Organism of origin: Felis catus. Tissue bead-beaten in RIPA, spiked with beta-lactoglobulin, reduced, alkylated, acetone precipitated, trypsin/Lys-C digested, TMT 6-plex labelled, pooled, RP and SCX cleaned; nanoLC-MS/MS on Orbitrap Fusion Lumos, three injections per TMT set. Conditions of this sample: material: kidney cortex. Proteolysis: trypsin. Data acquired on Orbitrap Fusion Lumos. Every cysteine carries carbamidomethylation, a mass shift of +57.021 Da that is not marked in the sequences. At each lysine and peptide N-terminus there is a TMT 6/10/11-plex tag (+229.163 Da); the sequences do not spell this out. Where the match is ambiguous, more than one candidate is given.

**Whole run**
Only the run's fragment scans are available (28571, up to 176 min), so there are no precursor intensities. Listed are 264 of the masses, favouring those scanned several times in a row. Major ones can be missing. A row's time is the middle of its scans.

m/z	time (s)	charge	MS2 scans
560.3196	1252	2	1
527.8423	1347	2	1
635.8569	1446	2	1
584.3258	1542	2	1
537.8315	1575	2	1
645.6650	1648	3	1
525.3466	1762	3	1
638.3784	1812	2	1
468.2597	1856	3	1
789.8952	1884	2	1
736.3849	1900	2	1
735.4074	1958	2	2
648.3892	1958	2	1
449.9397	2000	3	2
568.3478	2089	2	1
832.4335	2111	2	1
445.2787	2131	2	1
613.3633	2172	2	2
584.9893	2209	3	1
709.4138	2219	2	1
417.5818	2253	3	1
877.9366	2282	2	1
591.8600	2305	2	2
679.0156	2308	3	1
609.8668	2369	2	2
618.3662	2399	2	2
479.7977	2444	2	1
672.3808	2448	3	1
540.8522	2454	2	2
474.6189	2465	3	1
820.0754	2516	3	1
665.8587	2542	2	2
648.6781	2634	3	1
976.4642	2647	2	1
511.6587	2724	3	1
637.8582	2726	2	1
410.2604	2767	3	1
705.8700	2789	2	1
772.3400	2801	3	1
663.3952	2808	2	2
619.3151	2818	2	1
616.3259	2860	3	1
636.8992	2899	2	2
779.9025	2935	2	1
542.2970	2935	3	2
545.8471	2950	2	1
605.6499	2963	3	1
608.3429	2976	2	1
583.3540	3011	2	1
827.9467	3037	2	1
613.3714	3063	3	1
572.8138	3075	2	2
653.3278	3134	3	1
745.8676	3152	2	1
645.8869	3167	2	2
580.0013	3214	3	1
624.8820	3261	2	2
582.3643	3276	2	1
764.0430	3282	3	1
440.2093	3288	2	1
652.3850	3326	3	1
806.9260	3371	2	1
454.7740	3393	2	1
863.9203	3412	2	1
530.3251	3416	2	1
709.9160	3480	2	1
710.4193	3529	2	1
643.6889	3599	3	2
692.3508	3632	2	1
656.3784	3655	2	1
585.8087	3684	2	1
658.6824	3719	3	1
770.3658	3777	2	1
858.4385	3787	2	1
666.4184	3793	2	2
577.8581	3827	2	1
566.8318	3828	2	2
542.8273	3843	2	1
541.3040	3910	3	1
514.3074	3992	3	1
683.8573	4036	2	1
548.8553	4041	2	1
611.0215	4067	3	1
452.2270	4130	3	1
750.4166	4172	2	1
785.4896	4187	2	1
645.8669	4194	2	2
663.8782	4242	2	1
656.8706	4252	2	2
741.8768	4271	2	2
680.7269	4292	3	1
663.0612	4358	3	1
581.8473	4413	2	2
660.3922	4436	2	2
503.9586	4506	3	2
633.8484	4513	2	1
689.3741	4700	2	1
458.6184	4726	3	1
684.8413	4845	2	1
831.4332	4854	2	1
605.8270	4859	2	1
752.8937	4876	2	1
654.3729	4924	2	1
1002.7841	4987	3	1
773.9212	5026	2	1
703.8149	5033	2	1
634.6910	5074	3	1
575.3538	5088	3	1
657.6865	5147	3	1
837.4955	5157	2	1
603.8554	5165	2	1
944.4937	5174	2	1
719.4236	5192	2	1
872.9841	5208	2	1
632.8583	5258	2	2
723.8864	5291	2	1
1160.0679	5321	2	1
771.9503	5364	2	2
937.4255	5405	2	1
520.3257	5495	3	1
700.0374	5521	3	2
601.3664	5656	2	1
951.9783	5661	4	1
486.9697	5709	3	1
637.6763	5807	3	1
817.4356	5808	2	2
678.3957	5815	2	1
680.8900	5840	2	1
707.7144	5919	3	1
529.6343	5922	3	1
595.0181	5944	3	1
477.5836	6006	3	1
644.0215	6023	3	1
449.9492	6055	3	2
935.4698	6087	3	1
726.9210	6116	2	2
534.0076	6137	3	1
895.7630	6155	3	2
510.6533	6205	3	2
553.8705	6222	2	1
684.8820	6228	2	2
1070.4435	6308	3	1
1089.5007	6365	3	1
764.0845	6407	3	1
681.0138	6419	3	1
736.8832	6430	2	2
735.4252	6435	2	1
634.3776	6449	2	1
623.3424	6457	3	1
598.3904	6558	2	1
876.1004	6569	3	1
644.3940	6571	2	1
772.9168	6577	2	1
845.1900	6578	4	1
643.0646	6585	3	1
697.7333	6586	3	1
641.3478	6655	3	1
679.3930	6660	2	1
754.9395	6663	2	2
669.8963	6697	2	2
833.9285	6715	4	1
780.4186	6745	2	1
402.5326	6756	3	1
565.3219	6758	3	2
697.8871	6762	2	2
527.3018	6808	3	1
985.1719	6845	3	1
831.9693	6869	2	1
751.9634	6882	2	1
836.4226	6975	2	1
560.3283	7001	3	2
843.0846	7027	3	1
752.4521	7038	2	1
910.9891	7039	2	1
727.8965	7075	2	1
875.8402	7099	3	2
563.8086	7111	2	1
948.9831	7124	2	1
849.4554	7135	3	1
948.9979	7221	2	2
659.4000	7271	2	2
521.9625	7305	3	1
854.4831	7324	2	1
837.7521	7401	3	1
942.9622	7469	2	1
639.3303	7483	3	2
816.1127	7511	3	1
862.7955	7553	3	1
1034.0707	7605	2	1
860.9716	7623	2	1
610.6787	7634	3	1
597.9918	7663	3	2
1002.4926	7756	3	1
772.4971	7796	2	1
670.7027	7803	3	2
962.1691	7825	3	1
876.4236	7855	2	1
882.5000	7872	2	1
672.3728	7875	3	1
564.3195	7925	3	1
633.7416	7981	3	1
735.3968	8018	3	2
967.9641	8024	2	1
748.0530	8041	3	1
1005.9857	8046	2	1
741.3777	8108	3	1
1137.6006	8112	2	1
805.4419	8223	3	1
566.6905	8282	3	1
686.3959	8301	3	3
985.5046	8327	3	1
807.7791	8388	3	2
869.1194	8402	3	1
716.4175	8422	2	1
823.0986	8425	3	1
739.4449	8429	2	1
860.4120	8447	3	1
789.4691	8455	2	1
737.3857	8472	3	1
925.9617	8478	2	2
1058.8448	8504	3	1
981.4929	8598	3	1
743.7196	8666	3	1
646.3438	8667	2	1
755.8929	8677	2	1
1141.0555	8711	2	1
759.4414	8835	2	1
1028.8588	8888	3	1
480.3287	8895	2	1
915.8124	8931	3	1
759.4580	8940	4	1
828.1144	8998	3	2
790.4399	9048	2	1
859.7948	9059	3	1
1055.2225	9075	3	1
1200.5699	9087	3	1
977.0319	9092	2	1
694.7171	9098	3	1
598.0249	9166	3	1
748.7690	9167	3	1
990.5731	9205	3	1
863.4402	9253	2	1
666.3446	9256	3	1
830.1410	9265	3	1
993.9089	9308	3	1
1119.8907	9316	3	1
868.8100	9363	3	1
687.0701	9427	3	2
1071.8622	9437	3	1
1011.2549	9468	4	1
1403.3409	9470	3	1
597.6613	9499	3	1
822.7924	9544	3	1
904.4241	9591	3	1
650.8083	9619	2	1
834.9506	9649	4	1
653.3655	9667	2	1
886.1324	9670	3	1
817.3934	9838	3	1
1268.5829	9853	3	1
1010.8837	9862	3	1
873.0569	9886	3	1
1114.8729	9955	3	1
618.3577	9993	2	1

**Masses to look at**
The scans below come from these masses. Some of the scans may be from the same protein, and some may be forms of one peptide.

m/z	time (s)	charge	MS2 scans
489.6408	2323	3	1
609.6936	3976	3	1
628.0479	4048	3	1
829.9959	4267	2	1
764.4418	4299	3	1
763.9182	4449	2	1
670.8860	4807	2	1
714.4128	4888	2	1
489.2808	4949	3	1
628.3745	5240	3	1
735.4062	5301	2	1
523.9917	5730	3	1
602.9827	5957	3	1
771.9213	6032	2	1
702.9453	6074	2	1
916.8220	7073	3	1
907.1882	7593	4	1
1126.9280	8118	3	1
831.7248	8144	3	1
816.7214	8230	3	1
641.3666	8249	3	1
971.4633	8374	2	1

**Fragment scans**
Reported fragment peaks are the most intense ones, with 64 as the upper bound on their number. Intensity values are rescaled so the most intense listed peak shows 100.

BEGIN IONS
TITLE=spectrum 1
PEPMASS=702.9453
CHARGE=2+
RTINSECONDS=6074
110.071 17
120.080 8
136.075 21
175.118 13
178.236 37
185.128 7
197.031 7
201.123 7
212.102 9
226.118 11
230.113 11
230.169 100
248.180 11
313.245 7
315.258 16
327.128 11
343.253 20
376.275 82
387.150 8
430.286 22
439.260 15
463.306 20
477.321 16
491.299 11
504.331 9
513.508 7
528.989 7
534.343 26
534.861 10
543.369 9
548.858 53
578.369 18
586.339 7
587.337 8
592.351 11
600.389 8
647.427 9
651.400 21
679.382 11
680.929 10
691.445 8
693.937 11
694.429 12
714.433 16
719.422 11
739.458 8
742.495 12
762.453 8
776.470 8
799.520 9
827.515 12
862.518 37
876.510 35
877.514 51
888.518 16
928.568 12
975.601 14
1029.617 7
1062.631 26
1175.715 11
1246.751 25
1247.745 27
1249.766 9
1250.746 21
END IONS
Interpretation: LSIGNITTK [99%]
Protein: Adaptin ear-binding coat-associated protein 1 (NECAP1, A0ABI7Y0W4)
Identified fragments:
m/z 230.17: tag ion
m/z 376.28: y1
m/z 862.52: y6
m/z 1062.63: y8
m/z 430.29: b2
m/z 343.25: b1
m/z 578.37: y3
m/z 315.26: a1
m/z 714.43: b5
m/z 477.32: y2
m/z 975.60: y7
m/z 827.52: b6
m/z 928.57: b7
m/z 694.43: precursor-NH3(2+)
m/z 693.94: precursor-H2O(2+)
m/z 543.37: b3
m/z 799.52: a6
m/z 600.39: b4
m/z 1029.62: b8

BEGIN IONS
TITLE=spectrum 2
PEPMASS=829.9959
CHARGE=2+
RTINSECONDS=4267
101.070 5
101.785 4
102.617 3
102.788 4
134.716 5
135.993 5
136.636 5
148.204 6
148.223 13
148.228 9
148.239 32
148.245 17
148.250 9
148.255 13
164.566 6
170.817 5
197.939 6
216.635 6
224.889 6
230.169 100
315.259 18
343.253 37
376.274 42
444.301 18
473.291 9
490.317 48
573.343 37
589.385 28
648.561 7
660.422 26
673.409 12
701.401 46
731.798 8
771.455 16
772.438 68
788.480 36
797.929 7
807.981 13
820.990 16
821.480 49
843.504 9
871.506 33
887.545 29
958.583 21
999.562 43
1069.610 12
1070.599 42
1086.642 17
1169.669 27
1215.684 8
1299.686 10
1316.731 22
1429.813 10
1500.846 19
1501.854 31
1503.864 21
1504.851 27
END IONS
Interpretation: LTEQAVQAVNK [99%]
Protein: Serine/threonine-protein phosphatase CPPED1 (CPPED1, A0ABI7WIN5)
Identified fragments:
m/z 230.17: tag ion
m/z 772.44: b5
m/z 821.48: precursor-NH3(2+)
m/z 490.32: y2
m/z 701.40: b4
m/z 999.56: b7
m/z 376.27: y1
m/z 1070.60: b8
m/z 343.25: b1
m/z 573.34: b3
m/z 788.48: y5
m/z 871.51: b6
m/z 887.55: y6
m/z 589.39: y3
m/z 1169.67: b9
m/z 660.42: y4
m/z 1316.73: y10
m/z 958.58: y7
m/z 444.30: b2
m/z 315.26: a1
m/z 1086.64: y8
m/z 820.99: precursor-H2O(2+)
m/z 771.46: y5-NH3
m/z 1069.61: y8-NH3
m/z 673.41: a4
m/z 473.29: y2-NH3
m/z 1215.68: y9
m/z 101.07: Q immonium

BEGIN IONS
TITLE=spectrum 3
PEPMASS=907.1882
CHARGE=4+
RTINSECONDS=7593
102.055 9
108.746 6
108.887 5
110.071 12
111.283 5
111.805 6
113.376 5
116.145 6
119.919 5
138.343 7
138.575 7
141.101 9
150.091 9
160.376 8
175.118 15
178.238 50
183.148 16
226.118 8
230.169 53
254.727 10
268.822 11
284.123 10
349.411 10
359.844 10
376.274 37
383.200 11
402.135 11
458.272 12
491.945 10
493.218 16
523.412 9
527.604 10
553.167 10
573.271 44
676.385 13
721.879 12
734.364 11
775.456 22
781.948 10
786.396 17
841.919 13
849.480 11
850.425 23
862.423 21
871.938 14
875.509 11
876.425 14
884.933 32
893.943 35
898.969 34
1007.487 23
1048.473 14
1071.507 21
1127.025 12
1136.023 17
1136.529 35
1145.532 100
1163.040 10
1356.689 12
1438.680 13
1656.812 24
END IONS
Interpretation: VFEAVEQVSDHTQSPEEEPIPADQLQASCR [90%]
Protein: Dipeptidase (DPEP1, A0ABI7VQ74)
Identified fragments:
m/z 1145.53: y10
m/z 230.17: tag ion
m/z 573.27: y10(2+)
m/z 893.94: b14(2+)
m/z 1136.53: b18(2+) 13C
m/z 884.93: b14-H2O(2+)
m/z 850.43: b13(2+)
m/z 775.46: b5
m/z 1071.51: b17(2+)
m/z 862.42: y7
m/z 786.40: b12(2+)
m/z 1136.02: b18(2+)
m/z 493.22: y4
m/z 175.12: y1
m/z 1048.47: y9
m/z 841.92: b13-NH3(2+)
m/z 676.39: b4
m/z 1127.03: b18-H2O(2+)
m/z 110.07: H immonium
m/z 734.36: y6
m/z 284.12: PAD internal
m/z 102.06: E immonium

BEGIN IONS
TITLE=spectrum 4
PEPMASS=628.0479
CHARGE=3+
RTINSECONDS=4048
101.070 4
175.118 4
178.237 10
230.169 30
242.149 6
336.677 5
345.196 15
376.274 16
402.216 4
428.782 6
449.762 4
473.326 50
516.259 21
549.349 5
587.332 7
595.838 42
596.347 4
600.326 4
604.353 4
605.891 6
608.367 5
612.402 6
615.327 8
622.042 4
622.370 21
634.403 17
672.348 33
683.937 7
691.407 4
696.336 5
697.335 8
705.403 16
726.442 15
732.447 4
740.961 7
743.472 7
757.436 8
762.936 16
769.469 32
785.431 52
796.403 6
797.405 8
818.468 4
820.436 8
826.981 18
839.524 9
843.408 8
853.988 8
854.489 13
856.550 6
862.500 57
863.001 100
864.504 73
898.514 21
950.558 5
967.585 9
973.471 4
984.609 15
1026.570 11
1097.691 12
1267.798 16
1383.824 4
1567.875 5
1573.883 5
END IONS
Interpretation: DGNVGLIQLNRPK [99%]
Protein: Enoyl-CoA hydratase, mitochondrial (A0ABI7X9J1)
Identified fragments:
m/z 785.43: b6
m/z 473.33: y2
m/z 672.35: b5
m/z 769.47: y12(2+)
m/z 230.17: tag ion
m/z 898.51: b7
m/z 622.37: precursor-NH3(3+)
m/z 516.26: b3
m/z 634.40: y9(2+)
m/z 1267.80: y9
m/z 376.27: y1
m/z 705.40: b11(2+)
m/z 345.20: b1
m/z 726.44: y4-NH3
m/z 984.61: y6
m/z 1097.69: y7
m/z 1026.57: b8
m/z 967.59: y6-NH3
m/z 839.52: y5-NH3
m/z 757.44: a6
m/z 615.33: b4
m/z 587.33: a4
m/z 683.94: y10(2+)
m/z 743.47: y4
m/z 740.96: y11(2+)
m/z 242.15: IQ internal
m/z 428.78: y5(2+)
m/z 856.55: y5
m/z 605.89: y8(2+)
m/z 612.40: y3-NH3
m/z 549.35: y7(2+)
m/z 101.07: Q immonium
m/z 732.45: y11-NH3(2+)
m/z 622.04: precursor-H2O(3+)
m/z 402.22: b2

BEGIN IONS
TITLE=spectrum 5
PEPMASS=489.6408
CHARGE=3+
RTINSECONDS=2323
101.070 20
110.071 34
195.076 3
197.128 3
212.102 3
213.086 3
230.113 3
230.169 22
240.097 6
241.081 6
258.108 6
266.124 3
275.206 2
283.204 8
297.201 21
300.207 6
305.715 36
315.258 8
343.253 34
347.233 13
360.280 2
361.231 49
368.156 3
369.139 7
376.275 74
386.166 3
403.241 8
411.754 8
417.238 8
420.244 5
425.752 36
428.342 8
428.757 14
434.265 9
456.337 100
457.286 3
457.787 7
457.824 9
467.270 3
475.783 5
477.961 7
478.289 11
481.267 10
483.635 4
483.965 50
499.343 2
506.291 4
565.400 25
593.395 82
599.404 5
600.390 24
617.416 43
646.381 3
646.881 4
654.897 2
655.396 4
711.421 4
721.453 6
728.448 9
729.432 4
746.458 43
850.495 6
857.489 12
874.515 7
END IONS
Interpretation: LLHQEQLK [99%]
Protein: 3-hydroxyanthranilate 3,4-dioxygenase (HAAO, A0ABI7XLV2)
Identified fragments:
m/z 456.34: b2
m/z 593.40: b3
m/z 376.28: y1
m/z 483.97: precursor-NH3(3+)
m/z 361.23: b4(2+)
m/z 746.46: y4
m/z 617.42: y3
m/z 425.75: b5(2+)
m/z 343.25: b1
m/z 110.07: H immonium
m/z 565.40: a3
m/z 600.39: y3-NH3
m/z 230.17: tag ion
m/z 297.20: b3(2+)
m/z 101.07: Q immonium
m/z 428.76: y5-H2O(2+)
m/z 857.49: y5-NH3
m/z 481.27: b6-NH3(2+)
m/z 728.45: y4-H2O
m/z 428.34: a2
m/z 417.24: b5-NH3(2+)
m/z 315.26: a1
m/z 874.52: y5
m/z 258.11: QE internal
m/z 850.50: b5
m/z 721.45: b4
m/z 240.10: QE-H2O internal
m/z 599.40: y3-H2O
m/z 729.43: y4-NH3
m/z 506.29: y6(2+)
m/z 483.64: precursor-H2O(3+)
m/z 230.11: QE-CO internal
m/z 266.12: HQ internal
m/z 386.17: QEQ internal
m/z 368.16: QEQ-H2O internal

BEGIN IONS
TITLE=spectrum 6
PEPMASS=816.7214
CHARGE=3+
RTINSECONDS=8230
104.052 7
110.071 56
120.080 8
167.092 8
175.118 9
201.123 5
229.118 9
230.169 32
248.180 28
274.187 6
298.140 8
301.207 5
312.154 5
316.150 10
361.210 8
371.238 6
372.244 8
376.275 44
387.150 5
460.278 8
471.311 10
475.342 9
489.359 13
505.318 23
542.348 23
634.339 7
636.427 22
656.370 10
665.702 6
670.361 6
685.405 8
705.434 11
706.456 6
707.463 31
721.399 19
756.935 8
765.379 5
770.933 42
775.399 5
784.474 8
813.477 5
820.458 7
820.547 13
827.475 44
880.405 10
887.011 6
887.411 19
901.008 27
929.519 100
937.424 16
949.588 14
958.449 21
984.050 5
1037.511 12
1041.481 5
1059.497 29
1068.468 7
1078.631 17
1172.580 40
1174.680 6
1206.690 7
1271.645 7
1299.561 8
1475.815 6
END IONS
Interpretation: QEFMDGMTELGCDSIEK [99%]
Protein: DCN1-like protein (DCUN1D1, A0ABI7YZC9)
Identified fragments:
m/z 376.28: y1
m/z 230.17: tag ion
m/z 505.32: y2
m/z 937.42: b6
m/z 1037.51: y7
m/z 705.43: y4
m/z 880.41: b5
m/z 120.08: F immonium
m/z 104.05: M immonium
m/z 1068.47: b7
m/z 820.46: y5
m/z 634.34: b3
m/z 765.38: b4

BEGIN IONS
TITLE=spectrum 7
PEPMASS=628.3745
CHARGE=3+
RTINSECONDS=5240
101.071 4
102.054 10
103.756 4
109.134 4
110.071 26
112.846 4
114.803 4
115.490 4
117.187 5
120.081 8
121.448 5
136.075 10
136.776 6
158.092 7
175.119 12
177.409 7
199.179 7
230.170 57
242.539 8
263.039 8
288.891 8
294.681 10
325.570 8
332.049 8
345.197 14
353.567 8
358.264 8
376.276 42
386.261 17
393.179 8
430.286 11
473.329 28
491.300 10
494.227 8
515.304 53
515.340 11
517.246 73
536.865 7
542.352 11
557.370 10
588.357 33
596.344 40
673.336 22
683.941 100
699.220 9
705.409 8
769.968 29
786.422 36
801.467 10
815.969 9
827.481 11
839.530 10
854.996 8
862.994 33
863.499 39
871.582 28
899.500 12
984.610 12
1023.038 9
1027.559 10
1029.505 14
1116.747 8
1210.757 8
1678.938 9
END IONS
Relative to scan 4, this peptide measures about 0.98 Da heavier. Recurring here: that scan's b1, y1, y2, y6 and y10(2+). Shifted by that mass: that scan's b3 to 517.25, b5 to 673.34, b6 to 786.42, b7 to 899.50, b8 to 1027.56.
Interpretation: DGN[Deamidated]VGLIQLNRPK [98%]
Protein: Enoyl-CoA hydratase, mitochondrial (A0ABI7X9J1)
Identified fragments:
m/z 683.94: y10(2+)
m/z 517.25: b3
m/z 230.17: tag ion
m/z 376.28: y1
m/z 786.42: b6
m/z 769.97: y12(2+)
m/z 473.33: y2
m/z 673.34: b5
m/z 345.20: b1
m/z 899.50: b7
m/z 984.61: y6
m/z 1027.56: b8
m/z 839.53: y5-NH3
m/z 358.26: y1-H2O
m/z 101.07: Q immonium

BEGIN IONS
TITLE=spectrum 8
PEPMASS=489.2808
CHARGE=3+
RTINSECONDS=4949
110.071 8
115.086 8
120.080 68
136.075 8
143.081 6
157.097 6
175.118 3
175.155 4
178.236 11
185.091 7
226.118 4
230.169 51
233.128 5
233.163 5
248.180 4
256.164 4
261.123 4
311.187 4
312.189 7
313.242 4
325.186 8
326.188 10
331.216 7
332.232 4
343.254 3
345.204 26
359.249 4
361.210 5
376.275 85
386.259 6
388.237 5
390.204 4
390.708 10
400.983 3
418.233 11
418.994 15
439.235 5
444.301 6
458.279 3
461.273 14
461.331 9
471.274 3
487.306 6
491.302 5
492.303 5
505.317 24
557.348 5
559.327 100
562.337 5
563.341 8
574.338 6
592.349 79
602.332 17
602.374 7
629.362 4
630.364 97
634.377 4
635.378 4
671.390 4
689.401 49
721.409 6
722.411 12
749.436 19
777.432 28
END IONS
Interpretation: TLDAFPSEK [99%]
Protein: Serine/threonine-protein phosphatase CPPED1 (CPPED1, A0ABI7WIN5)
Identified fragments:
m/z 559.33: b3
m/z 630.36: b4
m/z 376.28: y1
m/z 592.35: y3
m/z 120.08: F immonium
m/z 230.17: tag ion
m/z 689.40: y4
m/z 777.43: b5
m/z 345.20: y4(2+)
m/z 505.32: y2
m/z 749.44: a5
m/z 331.22: b1
m/z 185.09: PS internal
m/z 602.37: a4
m/z 444.30: b2
m/z 487.31: y2-H2O
m/z 574.34: y3-H2O
m/z 157.10: PS-CO internal
m/z 671.39: y4-H2O
m/z 359.25: y1-NH3

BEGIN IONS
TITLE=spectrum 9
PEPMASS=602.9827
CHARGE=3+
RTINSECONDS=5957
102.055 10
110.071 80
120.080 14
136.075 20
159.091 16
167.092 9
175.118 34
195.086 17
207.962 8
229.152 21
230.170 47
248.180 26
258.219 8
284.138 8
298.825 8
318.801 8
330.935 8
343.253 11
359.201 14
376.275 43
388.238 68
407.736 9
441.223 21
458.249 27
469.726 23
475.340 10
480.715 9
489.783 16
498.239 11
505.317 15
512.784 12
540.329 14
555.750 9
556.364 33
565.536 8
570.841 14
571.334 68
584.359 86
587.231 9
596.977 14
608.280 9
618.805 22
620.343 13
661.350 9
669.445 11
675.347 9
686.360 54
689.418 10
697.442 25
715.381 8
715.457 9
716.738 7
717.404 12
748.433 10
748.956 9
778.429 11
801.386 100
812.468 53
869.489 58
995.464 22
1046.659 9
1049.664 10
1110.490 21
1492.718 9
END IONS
Interpretation: GTPVIDGHN[Deamidated]DLPWR [99%]
Protein: Dipeptidase (DPEP1, A0ABI7VQ74)
Identified fragments:
m/z 801.39: y6
m/z 584.36: b4
m/z 110.07: H immonium
m/z 571.33: y4
m/z 388.24: b2
m/z 869.49: b7
m/z 686.36: y5
m/z 812.47: b6
m/z 230.17: tag ion
m/z 175.12: y1
m/z 556.36: a4
m/z 458.25: y3
m/z 697.44: b5
m/z 469.73: y7(2+)
m/z 995.46: y8
m/z 618.81: b10(2+)
m/z 441.22: y3-NH3
m/z 1110.49: y9
m/z 195.09: GH internal
m/z 159.09: W immonium
m/z 596.98: precursor-H2O(3+)
m/z 498.24: y8(2+)
m/z 669.45: a5
m/z 675.35: b11(2+)
m/z 167.09: GH-CO internal
m/z 555.75: y9(2+)
m/z 284.14: PW internal

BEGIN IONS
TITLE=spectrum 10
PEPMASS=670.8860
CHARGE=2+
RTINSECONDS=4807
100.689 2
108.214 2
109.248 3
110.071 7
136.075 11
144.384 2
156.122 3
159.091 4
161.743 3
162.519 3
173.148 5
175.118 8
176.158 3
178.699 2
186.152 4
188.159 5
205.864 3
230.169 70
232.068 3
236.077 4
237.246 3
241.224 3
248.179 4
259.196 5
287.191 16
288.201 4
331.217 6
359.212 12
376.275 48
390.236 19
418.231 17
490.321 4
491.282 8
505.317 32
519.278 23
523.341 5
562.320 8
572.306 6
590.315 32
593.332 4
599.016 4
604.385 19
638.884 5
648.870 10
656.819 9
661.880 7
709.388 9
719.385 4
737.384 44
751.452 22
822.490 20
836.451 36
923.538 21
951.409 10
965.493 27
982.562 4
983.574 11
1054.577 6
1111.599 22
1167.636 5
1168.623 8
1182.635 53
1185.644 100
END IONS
Interpretation: GMTAFVEK [99%]
Protein: Enoyl-CoA hydratase, mitochondrial (A0ABI7X9J1)
Identified fragments:
m/z 230.17: tag ion
m/z 376.28: y1
m/z 737.38: b5
m/z 836.45: b6
m/z 590.32: b4
m/z 505.32: y2
m/z 965.49: b7
m/z 519.28: b3
m/z 751.45: y4
m/z 923.54: y6
m/z 822.49: y5
m/z 390.24: a2
m/z 604.39: y3
m/z 418.23: b2
m/z 287.19: b1
m/z 709.39: a5
m/z 562.32: a4
m/z 491.28: a3
m/z 661.88: precursor-H2O(2+)
m/z 1054.58: y7
m/z 572.31: b4-H2O
m/z 259.20: a1

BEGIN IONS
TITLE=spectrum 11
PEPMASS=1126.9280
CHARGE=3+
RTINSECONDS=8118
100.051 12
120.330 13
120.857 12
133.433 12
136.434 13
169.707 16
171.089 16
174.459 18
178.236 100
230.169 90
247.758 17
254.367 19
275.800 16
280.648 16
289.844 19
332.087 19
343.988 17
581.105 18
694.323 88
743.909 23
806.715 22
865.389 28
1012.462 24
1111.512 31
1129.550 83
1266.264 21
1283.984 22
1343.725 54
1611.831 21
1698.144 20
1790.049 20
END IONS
Interpretation: GYEN[Deamidated]GNFVGPTIISNVKPTMTCYK [85%]
Protein: methylmalonate-semialdehyde dehydrogenase (CoA acylating) (ALDH6A1, A0ABI8AAA9)
Identified fragments:
m/z 230.17: tag ion
m/z 694.32: b4
m/z 1129.55: y7
m/z 1111.51: b8
m/z 865.39: b6
m/z 1012.46: b7
m/z 743.91: y8(2+)

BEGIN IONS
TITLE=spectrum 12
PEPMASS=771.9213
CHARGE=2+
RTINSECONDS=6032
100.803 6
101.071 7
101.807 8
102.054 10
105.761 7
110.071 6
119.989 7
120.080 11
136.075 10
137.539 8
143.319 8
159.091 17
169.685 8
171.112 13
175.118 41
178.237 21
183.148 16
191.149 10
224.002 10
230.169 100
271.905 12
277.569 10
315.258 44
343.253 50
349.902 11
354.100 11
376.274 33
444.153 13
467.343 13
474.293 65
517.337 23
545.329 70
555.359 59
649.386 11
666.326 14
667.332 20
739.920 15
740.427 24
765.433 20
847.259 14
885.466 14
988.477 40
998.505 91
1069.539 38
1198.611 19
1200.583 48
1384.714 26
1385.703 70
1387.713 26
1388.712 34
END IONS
Interpretation: LMAPGCEPLAVR [99%]
Protein: Fucose kinase (FCSK, A0ABI7WAI7)
Identified fragments:
m/z 230.17: tag ion
m/z 998.51: y9
m/z 545.33: b3
m/z 474.29: b2
m/z 555.36: y5
m/z 343.25: b1
m/z 1200.58: y11
m/z 315.26: a1
m/z 175.12: y1
m/z 988.48: b7
m/z 1069.54: y10
m/z 517.34: a3
m/z 1198.61: b9
m/z 444.15: PGCE internal
m/z 171.11: AV internal
m/z 102.05: E immonium

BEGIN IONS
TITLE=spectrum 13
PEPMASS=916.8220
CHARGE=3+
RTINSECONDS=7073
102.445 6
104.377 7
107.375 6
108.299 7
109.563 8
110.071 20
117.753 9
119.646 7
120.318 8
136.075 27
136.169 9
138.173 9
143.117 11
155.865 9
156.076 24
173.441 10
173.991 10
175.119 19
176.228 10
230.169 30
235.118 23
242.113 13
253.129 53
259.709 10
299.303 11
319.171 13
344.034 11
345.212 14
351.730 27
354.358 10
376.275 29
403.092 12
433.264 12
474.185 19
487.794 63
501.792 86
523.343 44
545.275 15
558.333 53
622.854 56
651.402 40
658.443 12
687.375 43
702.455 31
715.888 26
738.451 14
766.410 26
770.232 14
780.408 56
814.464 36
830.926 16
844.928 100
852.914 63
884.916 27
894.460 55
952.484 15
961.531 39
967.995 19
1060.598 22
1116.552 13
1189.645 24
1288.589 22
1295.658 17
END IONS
Interpretation: KDYHIEEGEEVFYQFK [99%]
Protein: 3-hydroxyanthranilate 3,4-dioxygenase (HAAO, A0ABI7XLV2)
Identified fragments:
m/z 844.93: b10(2+)
m/z 501.79: b4(2+)
m/z 622.85: b6(2+)
m/z 780.41: b9(2+)
m/z 894.46: b11(2+)
m/z 558.33: b5(2+)
m/z 523.34: y2
m/z 687.38: b7(2+)
m/z 651.40: y3
m/z 961.53: y5
m/z 814.46: y4
m/z 702.46: b2
m/z 230.17: tag ion
m/z 376.28: y1
m/z 351.73: b2(2+)
m/z 136.08: Y immonium
m/z 715.89: b8(2+)
m/z 1189.65: y7
m/z 1060.60: y6
m/z 110.07: H immonium
m/z 968.00: b12(2+)
m/z 433.26: b3(2+)

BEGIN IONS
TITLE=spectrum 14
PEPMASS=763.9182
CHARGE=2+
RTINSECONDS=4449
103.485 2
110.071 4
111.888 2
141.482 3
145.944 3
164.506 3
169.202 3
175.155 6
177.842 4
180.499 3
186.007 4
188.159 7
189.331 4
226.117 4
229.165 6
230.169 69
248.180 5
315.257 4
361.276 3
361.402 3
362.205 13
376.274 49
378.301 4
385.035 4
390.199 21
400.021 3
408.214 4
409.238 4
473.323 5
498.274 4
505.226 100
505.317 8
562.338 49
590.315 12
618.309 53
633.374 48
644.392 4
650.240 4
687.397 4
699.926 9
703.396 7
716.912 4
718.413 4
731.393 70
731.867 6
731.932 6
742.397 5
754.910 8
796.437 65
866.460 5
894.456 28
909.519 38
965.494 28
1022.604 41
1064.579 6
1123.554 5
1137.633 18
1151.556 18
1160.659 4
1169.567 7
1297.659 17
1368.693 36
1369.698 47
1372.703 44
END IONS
Interpretation: CDIIYAGEK [99%]
Protein: Enoyl-CoA hydratase, mitochondrial (A0ABI7X9J1)
Identified fragments:
m/z 505.23: b2
m/z 731.39: b4
m/z 230.17: tag ion
m/z 796.44: y5
m/z 618.31: b3
m/z 562.34: y3
m/z 376.27: y1
m/z 633.37: y4
m/z 1022.60: y7
m/z 909.52: y6
m/z 894.46: b5
m/z 965.49: b6
m/z 390.20: b1
m/z 1137.63: y8
m/z 1151.56: b8
m/z 362.21: a1
m/z 590.32: a3
m/z 505.32: y2
m/z 754.91: precursor-H2O(2+)
m/z 703.40: a4
m/z 866.46: a5
m/z 1123.55: a8

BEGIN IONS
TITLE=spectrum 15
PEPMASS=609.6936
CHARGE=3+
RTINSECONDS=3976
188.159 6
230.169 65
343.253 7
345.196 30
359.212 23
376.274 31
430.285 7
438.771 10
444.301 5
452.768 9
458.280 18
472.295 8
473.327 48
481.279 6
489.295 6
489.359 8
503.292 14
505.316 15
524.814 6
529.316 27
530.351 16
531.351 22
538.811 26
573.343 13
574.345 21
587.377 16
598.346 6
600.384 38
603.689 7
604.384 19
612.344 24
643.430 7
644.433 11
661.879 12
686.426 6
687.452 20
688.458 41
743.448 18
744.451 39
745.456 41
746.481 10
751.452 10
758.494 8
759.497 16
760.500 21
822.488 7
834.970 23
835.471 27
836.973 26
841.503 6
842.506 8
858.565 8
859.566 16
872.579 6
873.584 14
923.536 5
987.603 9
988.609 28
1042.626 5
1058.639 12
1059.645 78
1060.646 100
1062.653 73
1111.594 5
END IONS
Against scan 10, the neutral mass is about 486.30 Da heavier. Recurring here: scan 10's y1, y2, y3, y4, y5 and y6.
Interpretation: KEGMTAFVEK [90%]
Protein: Enoyl-CoA hydratase, mitochondrial (A0ABI7X9J1)
Identified fragments:
m/z 230.17: tag ion
m/z 376.27: y1
m/z 538.81: b6(2+)
m/z 612.34: b7(2+)
m/z 604.38: y3
m/z 505.32: y2
m/z 503.29: b5(2+)
m/z 661.88: b8(2+)
m/z 751.45: y4
m/z 452.77: b4(2+)
m/z 822.49: y5
m/z 603.69: precursor-H2O(3+)
m/z 923.54: y6
m/z 1111.59: y8

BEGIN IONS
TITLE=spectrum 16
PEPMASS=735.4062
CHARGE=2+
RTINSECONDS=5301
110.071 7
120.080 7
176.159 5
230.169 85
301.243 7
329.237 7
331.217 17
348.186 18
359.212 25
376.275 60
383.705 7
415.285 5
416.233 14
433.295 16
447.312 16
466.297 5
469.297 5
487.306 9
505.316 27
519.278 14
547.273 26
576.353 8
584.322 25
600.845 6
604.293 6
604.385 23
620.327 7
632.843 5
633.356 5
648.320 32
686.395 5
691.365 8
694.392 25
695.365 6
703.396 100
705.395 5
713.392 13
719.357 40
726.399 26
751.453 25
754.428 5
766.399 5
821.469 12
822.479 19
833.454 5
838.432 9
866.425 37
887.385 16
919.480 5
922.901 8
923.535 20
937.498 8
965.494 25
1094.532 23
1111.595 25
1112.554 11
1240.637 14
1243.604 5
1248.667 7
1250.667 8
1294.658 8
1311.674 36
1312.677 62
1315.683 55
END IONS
Compared with scan 10, the neutral mass is about 129.04 Da heavier. Recurring here: that scan's y1, y2, y3, y4 and y6. Moved by the same mass: that scan's b1 to 416.23 (b2 here), b2 to 547.27 (b3 here), b3 to 648.32 (b4 here), b4 to 719.36 (b5 here), b5 to 866.43 (b6 here).
Interpretation: EGMTAFVEK [99%]
Protein: Enoyl-CoA hydratase, mitochondrial (A0ABI7X9J1)
Identified fragments:
m/z 230.17: tag ion
m/z 376.28: y1
m/z 719.36: b5
m/z 866.43: b6
m/z 648.32: b4
m/z 505.32: y2
m/z 726.40: precursor-H2O(2+)
m/z 547.27: b3
m/z 751.45: y4
m/z 965.49: b7
m/z 1111.60: y8
m/z 359.21: b1
m/z 604.39: y3
m/z 1094.53: b8
m/z 923.54: y6
m/z 331.22: a1
m/z 416.23: b2
m/z 519.28: a3
m/z 487.31: y2-H2O
m/z 838.43: a6
m/z 937.50: a7
m/z 691.37: a5
m/z 620.33: a4
m/z 120.08: F immonium
Likely also present: VHNDAQSFDYDHDAFLGAEEAK, 4+, precursor 735.11. Ions: y2 447.31, b2 466.30, y3 576.35, b4 695.37, y4 705.40, b5 766.40, y6 833.45

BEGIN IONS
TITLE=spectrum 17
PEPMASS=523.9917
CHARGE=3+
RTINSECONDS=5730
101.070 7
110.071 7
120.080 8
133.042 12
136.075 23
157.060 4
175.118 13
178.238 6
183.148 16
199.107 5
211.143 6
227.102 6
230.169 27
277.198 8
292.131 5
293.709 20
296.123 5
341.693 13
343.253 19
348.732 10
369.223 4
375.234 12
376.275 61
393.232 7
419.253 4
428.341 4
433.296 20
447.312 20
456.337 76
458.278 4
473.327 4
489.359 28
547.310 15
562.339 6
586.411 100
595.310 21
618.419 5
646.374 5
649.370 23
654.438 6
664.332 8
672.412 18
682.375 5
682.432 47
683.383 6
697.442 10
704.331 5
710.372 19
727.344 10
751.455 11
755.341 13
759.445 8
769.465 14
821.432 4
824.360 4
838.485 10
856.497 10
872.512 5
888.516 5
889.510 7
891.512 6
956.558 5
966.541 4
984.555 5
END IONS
Interpretation: LLPESSQPLK [99%]
Protein: Thioredoxin domain-containing protein (TMX1, A0ABI7WIG3)
Identified fragments:
m/z 586.41: y3
m/z 456.34: b2
m/z 376.28: y1
m/z 682.43: b4
m/z 489.36: y2
m/z 230.17: tag ion
m/z 293.71: y3(2+)
m/z 343.25: b1
m/z 183.15: LP-CO internal
m/z 769.47: b5
m/z 751.46: b5-H2O
m/z 856.50: b6
m/z 838.49: b6-H2O
m/z 697.44: y4-NH3
m/z 101.07: Q immonium
m/z 211.14: LP internal
m/z 227.10: PE internal
m/z 654.44: a4
m/z 984.56: b7
m/z 956.56: a7
m/z 199.11: PE-CO internal
m/z 966.54: b7-H2O
m/z 428.34: a2

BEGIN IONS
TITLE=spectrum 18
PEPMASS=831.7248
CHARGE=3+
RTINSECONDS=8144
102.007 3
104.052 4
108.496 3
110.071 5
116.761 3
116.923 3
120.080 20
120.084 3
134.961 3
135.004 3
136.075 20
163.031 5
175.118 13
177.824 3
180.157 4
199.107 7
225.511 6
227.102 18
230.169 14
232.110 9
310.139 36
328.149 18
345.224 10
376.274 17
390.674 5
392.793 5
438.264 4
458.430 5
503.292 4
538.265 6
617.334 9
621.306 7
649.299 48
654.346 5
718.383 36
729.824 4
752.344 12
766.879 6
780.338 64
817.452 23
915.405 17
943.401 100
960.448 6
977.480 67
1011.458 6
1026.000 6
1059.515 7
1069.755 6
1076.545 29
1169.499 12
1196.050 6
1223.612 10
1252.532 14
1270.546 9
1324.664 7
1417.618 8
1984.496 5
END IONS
Interpretation: MCQMYPETFVCVTNSAGIR [99%]
Protein: Dipeptidase (DPEP1, A0ABI7VQ74)
Identified fragments:
m/z 943.40: b5
m/z 977.48: y9
m/z 780.34: b4
m/z 649.30: b3
m/z 718.38: y7
m/z 310.14: PET-H2O internal
m/z 1076.55: y10
m/z 817.45: y8
m/z 136.08: Y immonium
m/z 120.08: F immonium
m/z 227.10: PE internal
m/z 328.15: PET internal
m/z 915.41: a5
m/z 230.17: tag ion
m/z 1252.53: b8-H2O
m/z 175.12: y1
m/z 752.34: a4
m/z 1169.50: b7
m/z 345.22: y3
m/z 1223.61: y11
m/z 1270.55: b8
m/z 617.33: y6
m/z 1417.62: b9
m/z 1324.66: y12
m/z 621.31: a3
m/z 199.11: PE-CO internal
m/z 1059.52: y10-NH3
m/z 960.45: y9-NH3
m/z 766.88: y14-H2O(2+)
m/z 503.29: y5
m/z 104.05: M immonium

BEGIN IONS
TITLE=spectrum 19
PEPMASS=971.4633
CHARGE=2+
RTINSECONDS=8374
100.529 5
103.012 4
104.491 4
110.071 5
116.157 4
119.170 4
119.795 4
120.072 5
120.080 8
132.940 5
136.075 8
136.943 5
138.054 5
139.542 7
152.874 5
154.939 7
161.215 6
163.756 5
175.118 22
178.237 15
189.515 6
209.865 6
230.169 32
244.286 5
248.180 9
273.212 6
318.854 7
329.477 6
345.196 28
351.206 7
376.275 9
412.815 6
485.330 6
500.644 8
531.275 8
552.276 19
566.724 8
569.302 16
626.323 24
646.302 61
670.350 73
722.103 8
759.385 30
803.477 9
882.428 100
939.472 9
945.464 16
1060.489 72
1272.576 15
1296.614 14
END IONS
Interpretation: DWDLWDPDTPPAER [99%]
Protein: Fucose kinase (FCSK, A0ABI7WAI7)
Identified fragments:
m/z 882.43: y8
m/z 670.35: y6
m/z 1060.49: b6
m/z 646.30: b3
m/z 230.17: tag ion
m/z 759.39: b4
m/z 345.20: b1
m/z 175.12: y1
m/z 552.28: y5-NH3
m/z 569.30: y5
m/z 945.46: b5
m/z 1272.58: b8
m/z 1296.61: y11
m/z 531.28: b2

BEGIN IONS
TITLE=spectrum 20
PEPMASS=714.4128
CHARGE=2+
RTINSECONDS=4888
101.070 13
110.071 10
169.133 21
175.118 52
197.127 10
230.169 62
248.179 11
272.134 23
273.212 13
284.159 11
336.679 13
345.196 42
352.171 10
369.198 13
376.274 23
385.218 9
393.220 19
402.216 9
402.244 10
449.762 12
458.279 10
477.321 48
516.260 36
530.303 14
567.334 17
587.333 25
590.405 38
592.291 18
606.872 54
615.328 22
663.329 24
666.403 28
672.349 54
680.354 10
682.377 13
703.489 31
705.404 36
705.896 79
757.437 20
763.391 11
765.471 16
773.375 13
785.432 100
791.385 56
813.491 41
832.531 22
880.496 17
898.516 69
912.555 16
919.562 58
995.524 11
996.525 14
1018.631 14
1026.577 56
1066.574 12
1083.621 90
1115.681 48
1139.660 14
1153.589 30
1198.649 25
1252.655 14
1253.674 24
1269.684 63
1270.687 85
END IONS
Against scan 4, the neutral mass is about 454.31 Da lighter. Shared peaks include scan 4's b1, b2, b3, b4, b5, b6, b7 and b8. Moved by the same mass: that scan's y5 to 402.24 (y3 here), y6 to 530.30 (y4 here), y9 to 813.49 (y7 here).
Interpretation: DGNVGLIQLNR [99%]
Protein: Enoyl-CoA hydratase, mitochondrial (A0ABI7X9J1)
Identified fragments:
m/z 785.43: b6
m/z 1083.62: y10
m/z 705.90: precursor-NH3(2+)
m/z 898.52: b7
m/z 230.17: tag ion
m/z 1026.58: b8
m/z 672.35: b5
m/z 175.12: y1
m/z 345.20: b1
m/z 813.49: y7
m/z 516.26: b3
m/z 705.40: precursor-H2O(2+)
m/z 587.33: a4
m/z 272.13: y2-NH3
m/z 615.33: b4
m/z 757.44: a6
m/z 912.56: y8
m/z 1139.66: b9
m/z 530.30: y4
m/z 101.07: Q immonium
m/z 402.24: y3
m/z 385.22: y3-NH3
m/z 402.22: b2

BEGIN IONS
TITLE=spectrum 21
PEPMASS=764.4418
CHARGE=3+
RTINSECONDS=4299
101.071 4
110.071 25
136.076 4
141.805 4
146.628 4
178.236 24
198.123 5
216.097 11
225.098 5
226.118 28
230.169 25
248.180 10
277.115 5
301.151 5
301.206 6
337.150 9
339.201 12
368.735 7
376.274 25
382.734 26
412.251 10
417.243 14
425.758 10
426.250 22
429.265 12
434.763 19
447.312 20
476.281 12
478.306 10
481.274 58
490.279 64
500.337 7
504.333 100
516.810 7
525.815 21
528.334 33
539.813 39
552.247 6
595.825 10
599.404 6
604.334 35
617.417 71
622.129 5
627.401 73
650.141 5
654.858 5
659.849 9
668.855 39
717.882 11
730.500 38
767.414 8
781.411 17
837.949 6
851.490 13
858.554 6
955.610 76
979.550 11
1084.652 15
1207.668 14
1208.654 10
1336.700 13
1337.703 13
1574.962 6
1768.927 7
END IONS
Interpretation: AQVVHSQVEEPQLLGAK [99%]
Protein: Fucose kinase (FCSK, A0ABI7WAI7)
Identified fragments:
m/z 504.33: y3
m/z 955.61: y7
m/z 627.40: b4
m/z 617.42: y4
m/z 490.28: b7(2+)
m/z 481.27: b7-H2O(2+)
m/z 539.81: b8(2+)
m/z 668.86: b10(2+)
m/z 730.50: y5
m/z 604.33: b9(2+)
m/z 528.33: b3
m/z 226.12: PQ internal
m/z 382.73: b5(2+)
m/z 230.17: tag ion
m/z 376.27: y1
m/z 110.07: H immonium
m/z 426.25: b6(2+)
m/z 447.31: y2
m/z 781.41: b12(2+)
m/z 1084.65: y8
m/z 417.24: b6-H2O(2+)
m/z 1207.67: b9
m/z 851.49: b6
m/z 1337.70: b10 13C
m/z 1336.70: b10
m/z 339.20: PQL internal
m/z 429.27: b2
m/z 216.10: SQ internal
m/z 979.55: b7
m/z 412.25: QLLG internal
m/z 478.31: y7(2+)
m/z 595.83: b9-NH3(2+)
m/z 659.85: b10-H2O(2+)
m/z 500.34: a3
m/z 837.95: b13(2+)
m/z 858.55: y6
m/z 599.40: y4-H2O
m/z 301.21: b1
m/z 198.12: PQ-CO internal
m/z 225.10: HS internal
m/z 101.07: Q immonium

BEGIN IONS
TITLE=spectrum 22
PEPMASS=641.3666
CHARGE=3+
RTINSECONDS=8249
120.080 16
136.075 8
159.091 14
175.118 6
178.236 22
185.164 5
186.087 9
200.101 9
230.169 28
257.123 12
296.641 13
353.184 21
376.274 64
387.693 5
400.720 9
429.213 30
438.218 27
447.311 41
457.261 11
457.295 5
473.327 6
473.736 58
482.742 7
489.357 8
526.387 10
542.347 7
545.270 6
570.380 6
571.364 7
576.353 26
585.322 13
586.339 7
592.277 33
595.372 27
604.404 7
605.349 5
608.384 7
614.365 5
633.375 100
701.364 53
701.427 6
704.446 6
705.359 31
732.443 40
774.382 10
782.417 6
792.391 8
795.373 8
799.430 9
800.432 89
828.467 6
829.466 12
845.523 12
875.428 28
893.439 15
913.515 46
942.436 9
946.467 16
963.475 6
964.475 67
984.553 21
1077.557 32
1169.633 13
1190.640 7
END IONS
Interpretation: CMALSTAILVGEAK [99%]
Protein: methylmalonate-semialdehyde dehydrogenase (CoA acylating) (ALDH6A1, A0ABI8AAA9)
Identified fragments:
m/z 633.38: y4
m/z 964.48: b7
m/z 376.27: y1
m/z 447.31: y2
m/z 732.44: y5
m/z 592.28: b3
m/z 1077.56: b8
m/z 705.36: b4
m/z 230.17: tag ion
m/z 875.43: b6-H2O
m/z 576.35: y3
m/z 946.47: b7-H2O
m/z 893.44: b6
m/z 845.52: y6
m/z 774.38: b5-H2O
m/z 792.39: b5
m/z 1190.64: b9
m/z 701.43: y12(2+)

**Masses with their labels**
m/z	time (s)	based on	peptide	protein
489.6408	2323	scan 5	LLHQEQLK	HAAO
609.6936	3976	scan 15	KEGMTAFVEK	Enoyl-CoA hydratase, mitochondrial (A0ABI7X9J1)
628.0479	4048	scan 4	DGNVGLIQLNRPK	Enoyl-CoA hydratase, mitochondrial (A0ABI7X9J1)
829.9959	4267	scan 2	LTEQAVQAVNK	CPPED1
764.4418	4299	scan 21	AQVVHSQVEEPQLLGAK	FCSK
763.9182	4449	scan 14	CDIIYAGEK	Enoyl-CoA hydratase, mitochondrial (A0ABI7X9J1)
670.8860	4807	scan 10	GMTAFVEK	Enoyl-CoA hydratase, mitochondrial (A0ABI7X9J1)
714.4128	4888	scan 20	DGNVGLIQLNR	Enoyl-CoA hydratase, mitochondrial (A0ABI7X9J1)
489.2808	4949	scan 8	TLDAFPSEK	CPPED1
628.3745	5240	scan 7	DGN[Deamidated]VGLIQLNRPK	Enoyl-CoA hydratase, mitochondrial (A0ABI7X9J1)
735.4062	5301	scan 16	EGMTAFVEK	Enoyl-CoA hydratase, mitochondrial (A0ABI7X9J1)
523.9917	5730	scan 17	LLPESSQPLK	TMX1
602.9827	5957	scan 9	GTPVIDGHN[Deamidated]DLPWR	DPEP1
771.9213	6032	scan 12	LMAPGCEPLAVR	FCSK
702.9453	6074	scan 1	LSIGNITTK	NECAP1
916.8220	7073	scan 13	KDYHIEEGEEVFYQFK	HAAO
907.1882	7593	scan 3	VFEAVEQVSDHTQSPEEEPIPADQLQASCR	DPEP1
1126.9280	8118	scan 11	GYEN[Deamidated]GNFVGPTIISNVKPTMTCYK	ALDH6A1
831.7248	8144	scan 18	MCQMYPETFVCVTNSAGIR	DPEP1
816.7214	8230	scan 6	QEFMDGMTELGCDSIEK	DCUN1D1
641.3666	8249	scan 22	CMALSTAILVGEAK	ALDH6A1
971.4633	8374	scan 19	DWDLWDPDTPPAER	FCSK

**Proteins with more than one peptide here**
- Scans 2 and 8: 2 peptides of Serine/threonine-protein phosphatase CPPED1 (CPPED1, A0ABI7WIN5). These scans cover residues 17-25 and 67-77 of its 313 residues.
- Scans 3, 9 and 18: 3 peptides of Dipeptidase (DPEP1, A0ABI7VQ74). These scans cover residues 84-97, 163-181 and 404-433 of its 465 residues.
- Scans 4, 7, 10, 14, 15, 16 and 20: 6 peptides of Enoyl-CoA hydratase, mitochondrial (A0ABI7X9J1). These scans cover residues 268-280, 373-381 and 497-506 of its 514 residues.
- Scans 5 and 13: 2 peptides of 3-hydroxyanthranilate 3,4-dioxygenase (HAAO, A0ABI7XLV2). These scans cover residues 26-33 and 44-59 of its 261 residues.
- Scans 11 and 22: 2 peptides of methylmalonate-semialdehyde dehydrogenase (CoA acylating) (ALDH6A1, A0ABI8AAA9). These scans cover residues 352-365 and 427-450 of its 570 residues.
- Scans 12, 19 and 21: 3 peptides of Fucose kinase (FCSK, A0ABI7WAI7). These scans cover residues 367-383, 489-502 and 1014-1025 of its 1098 residues.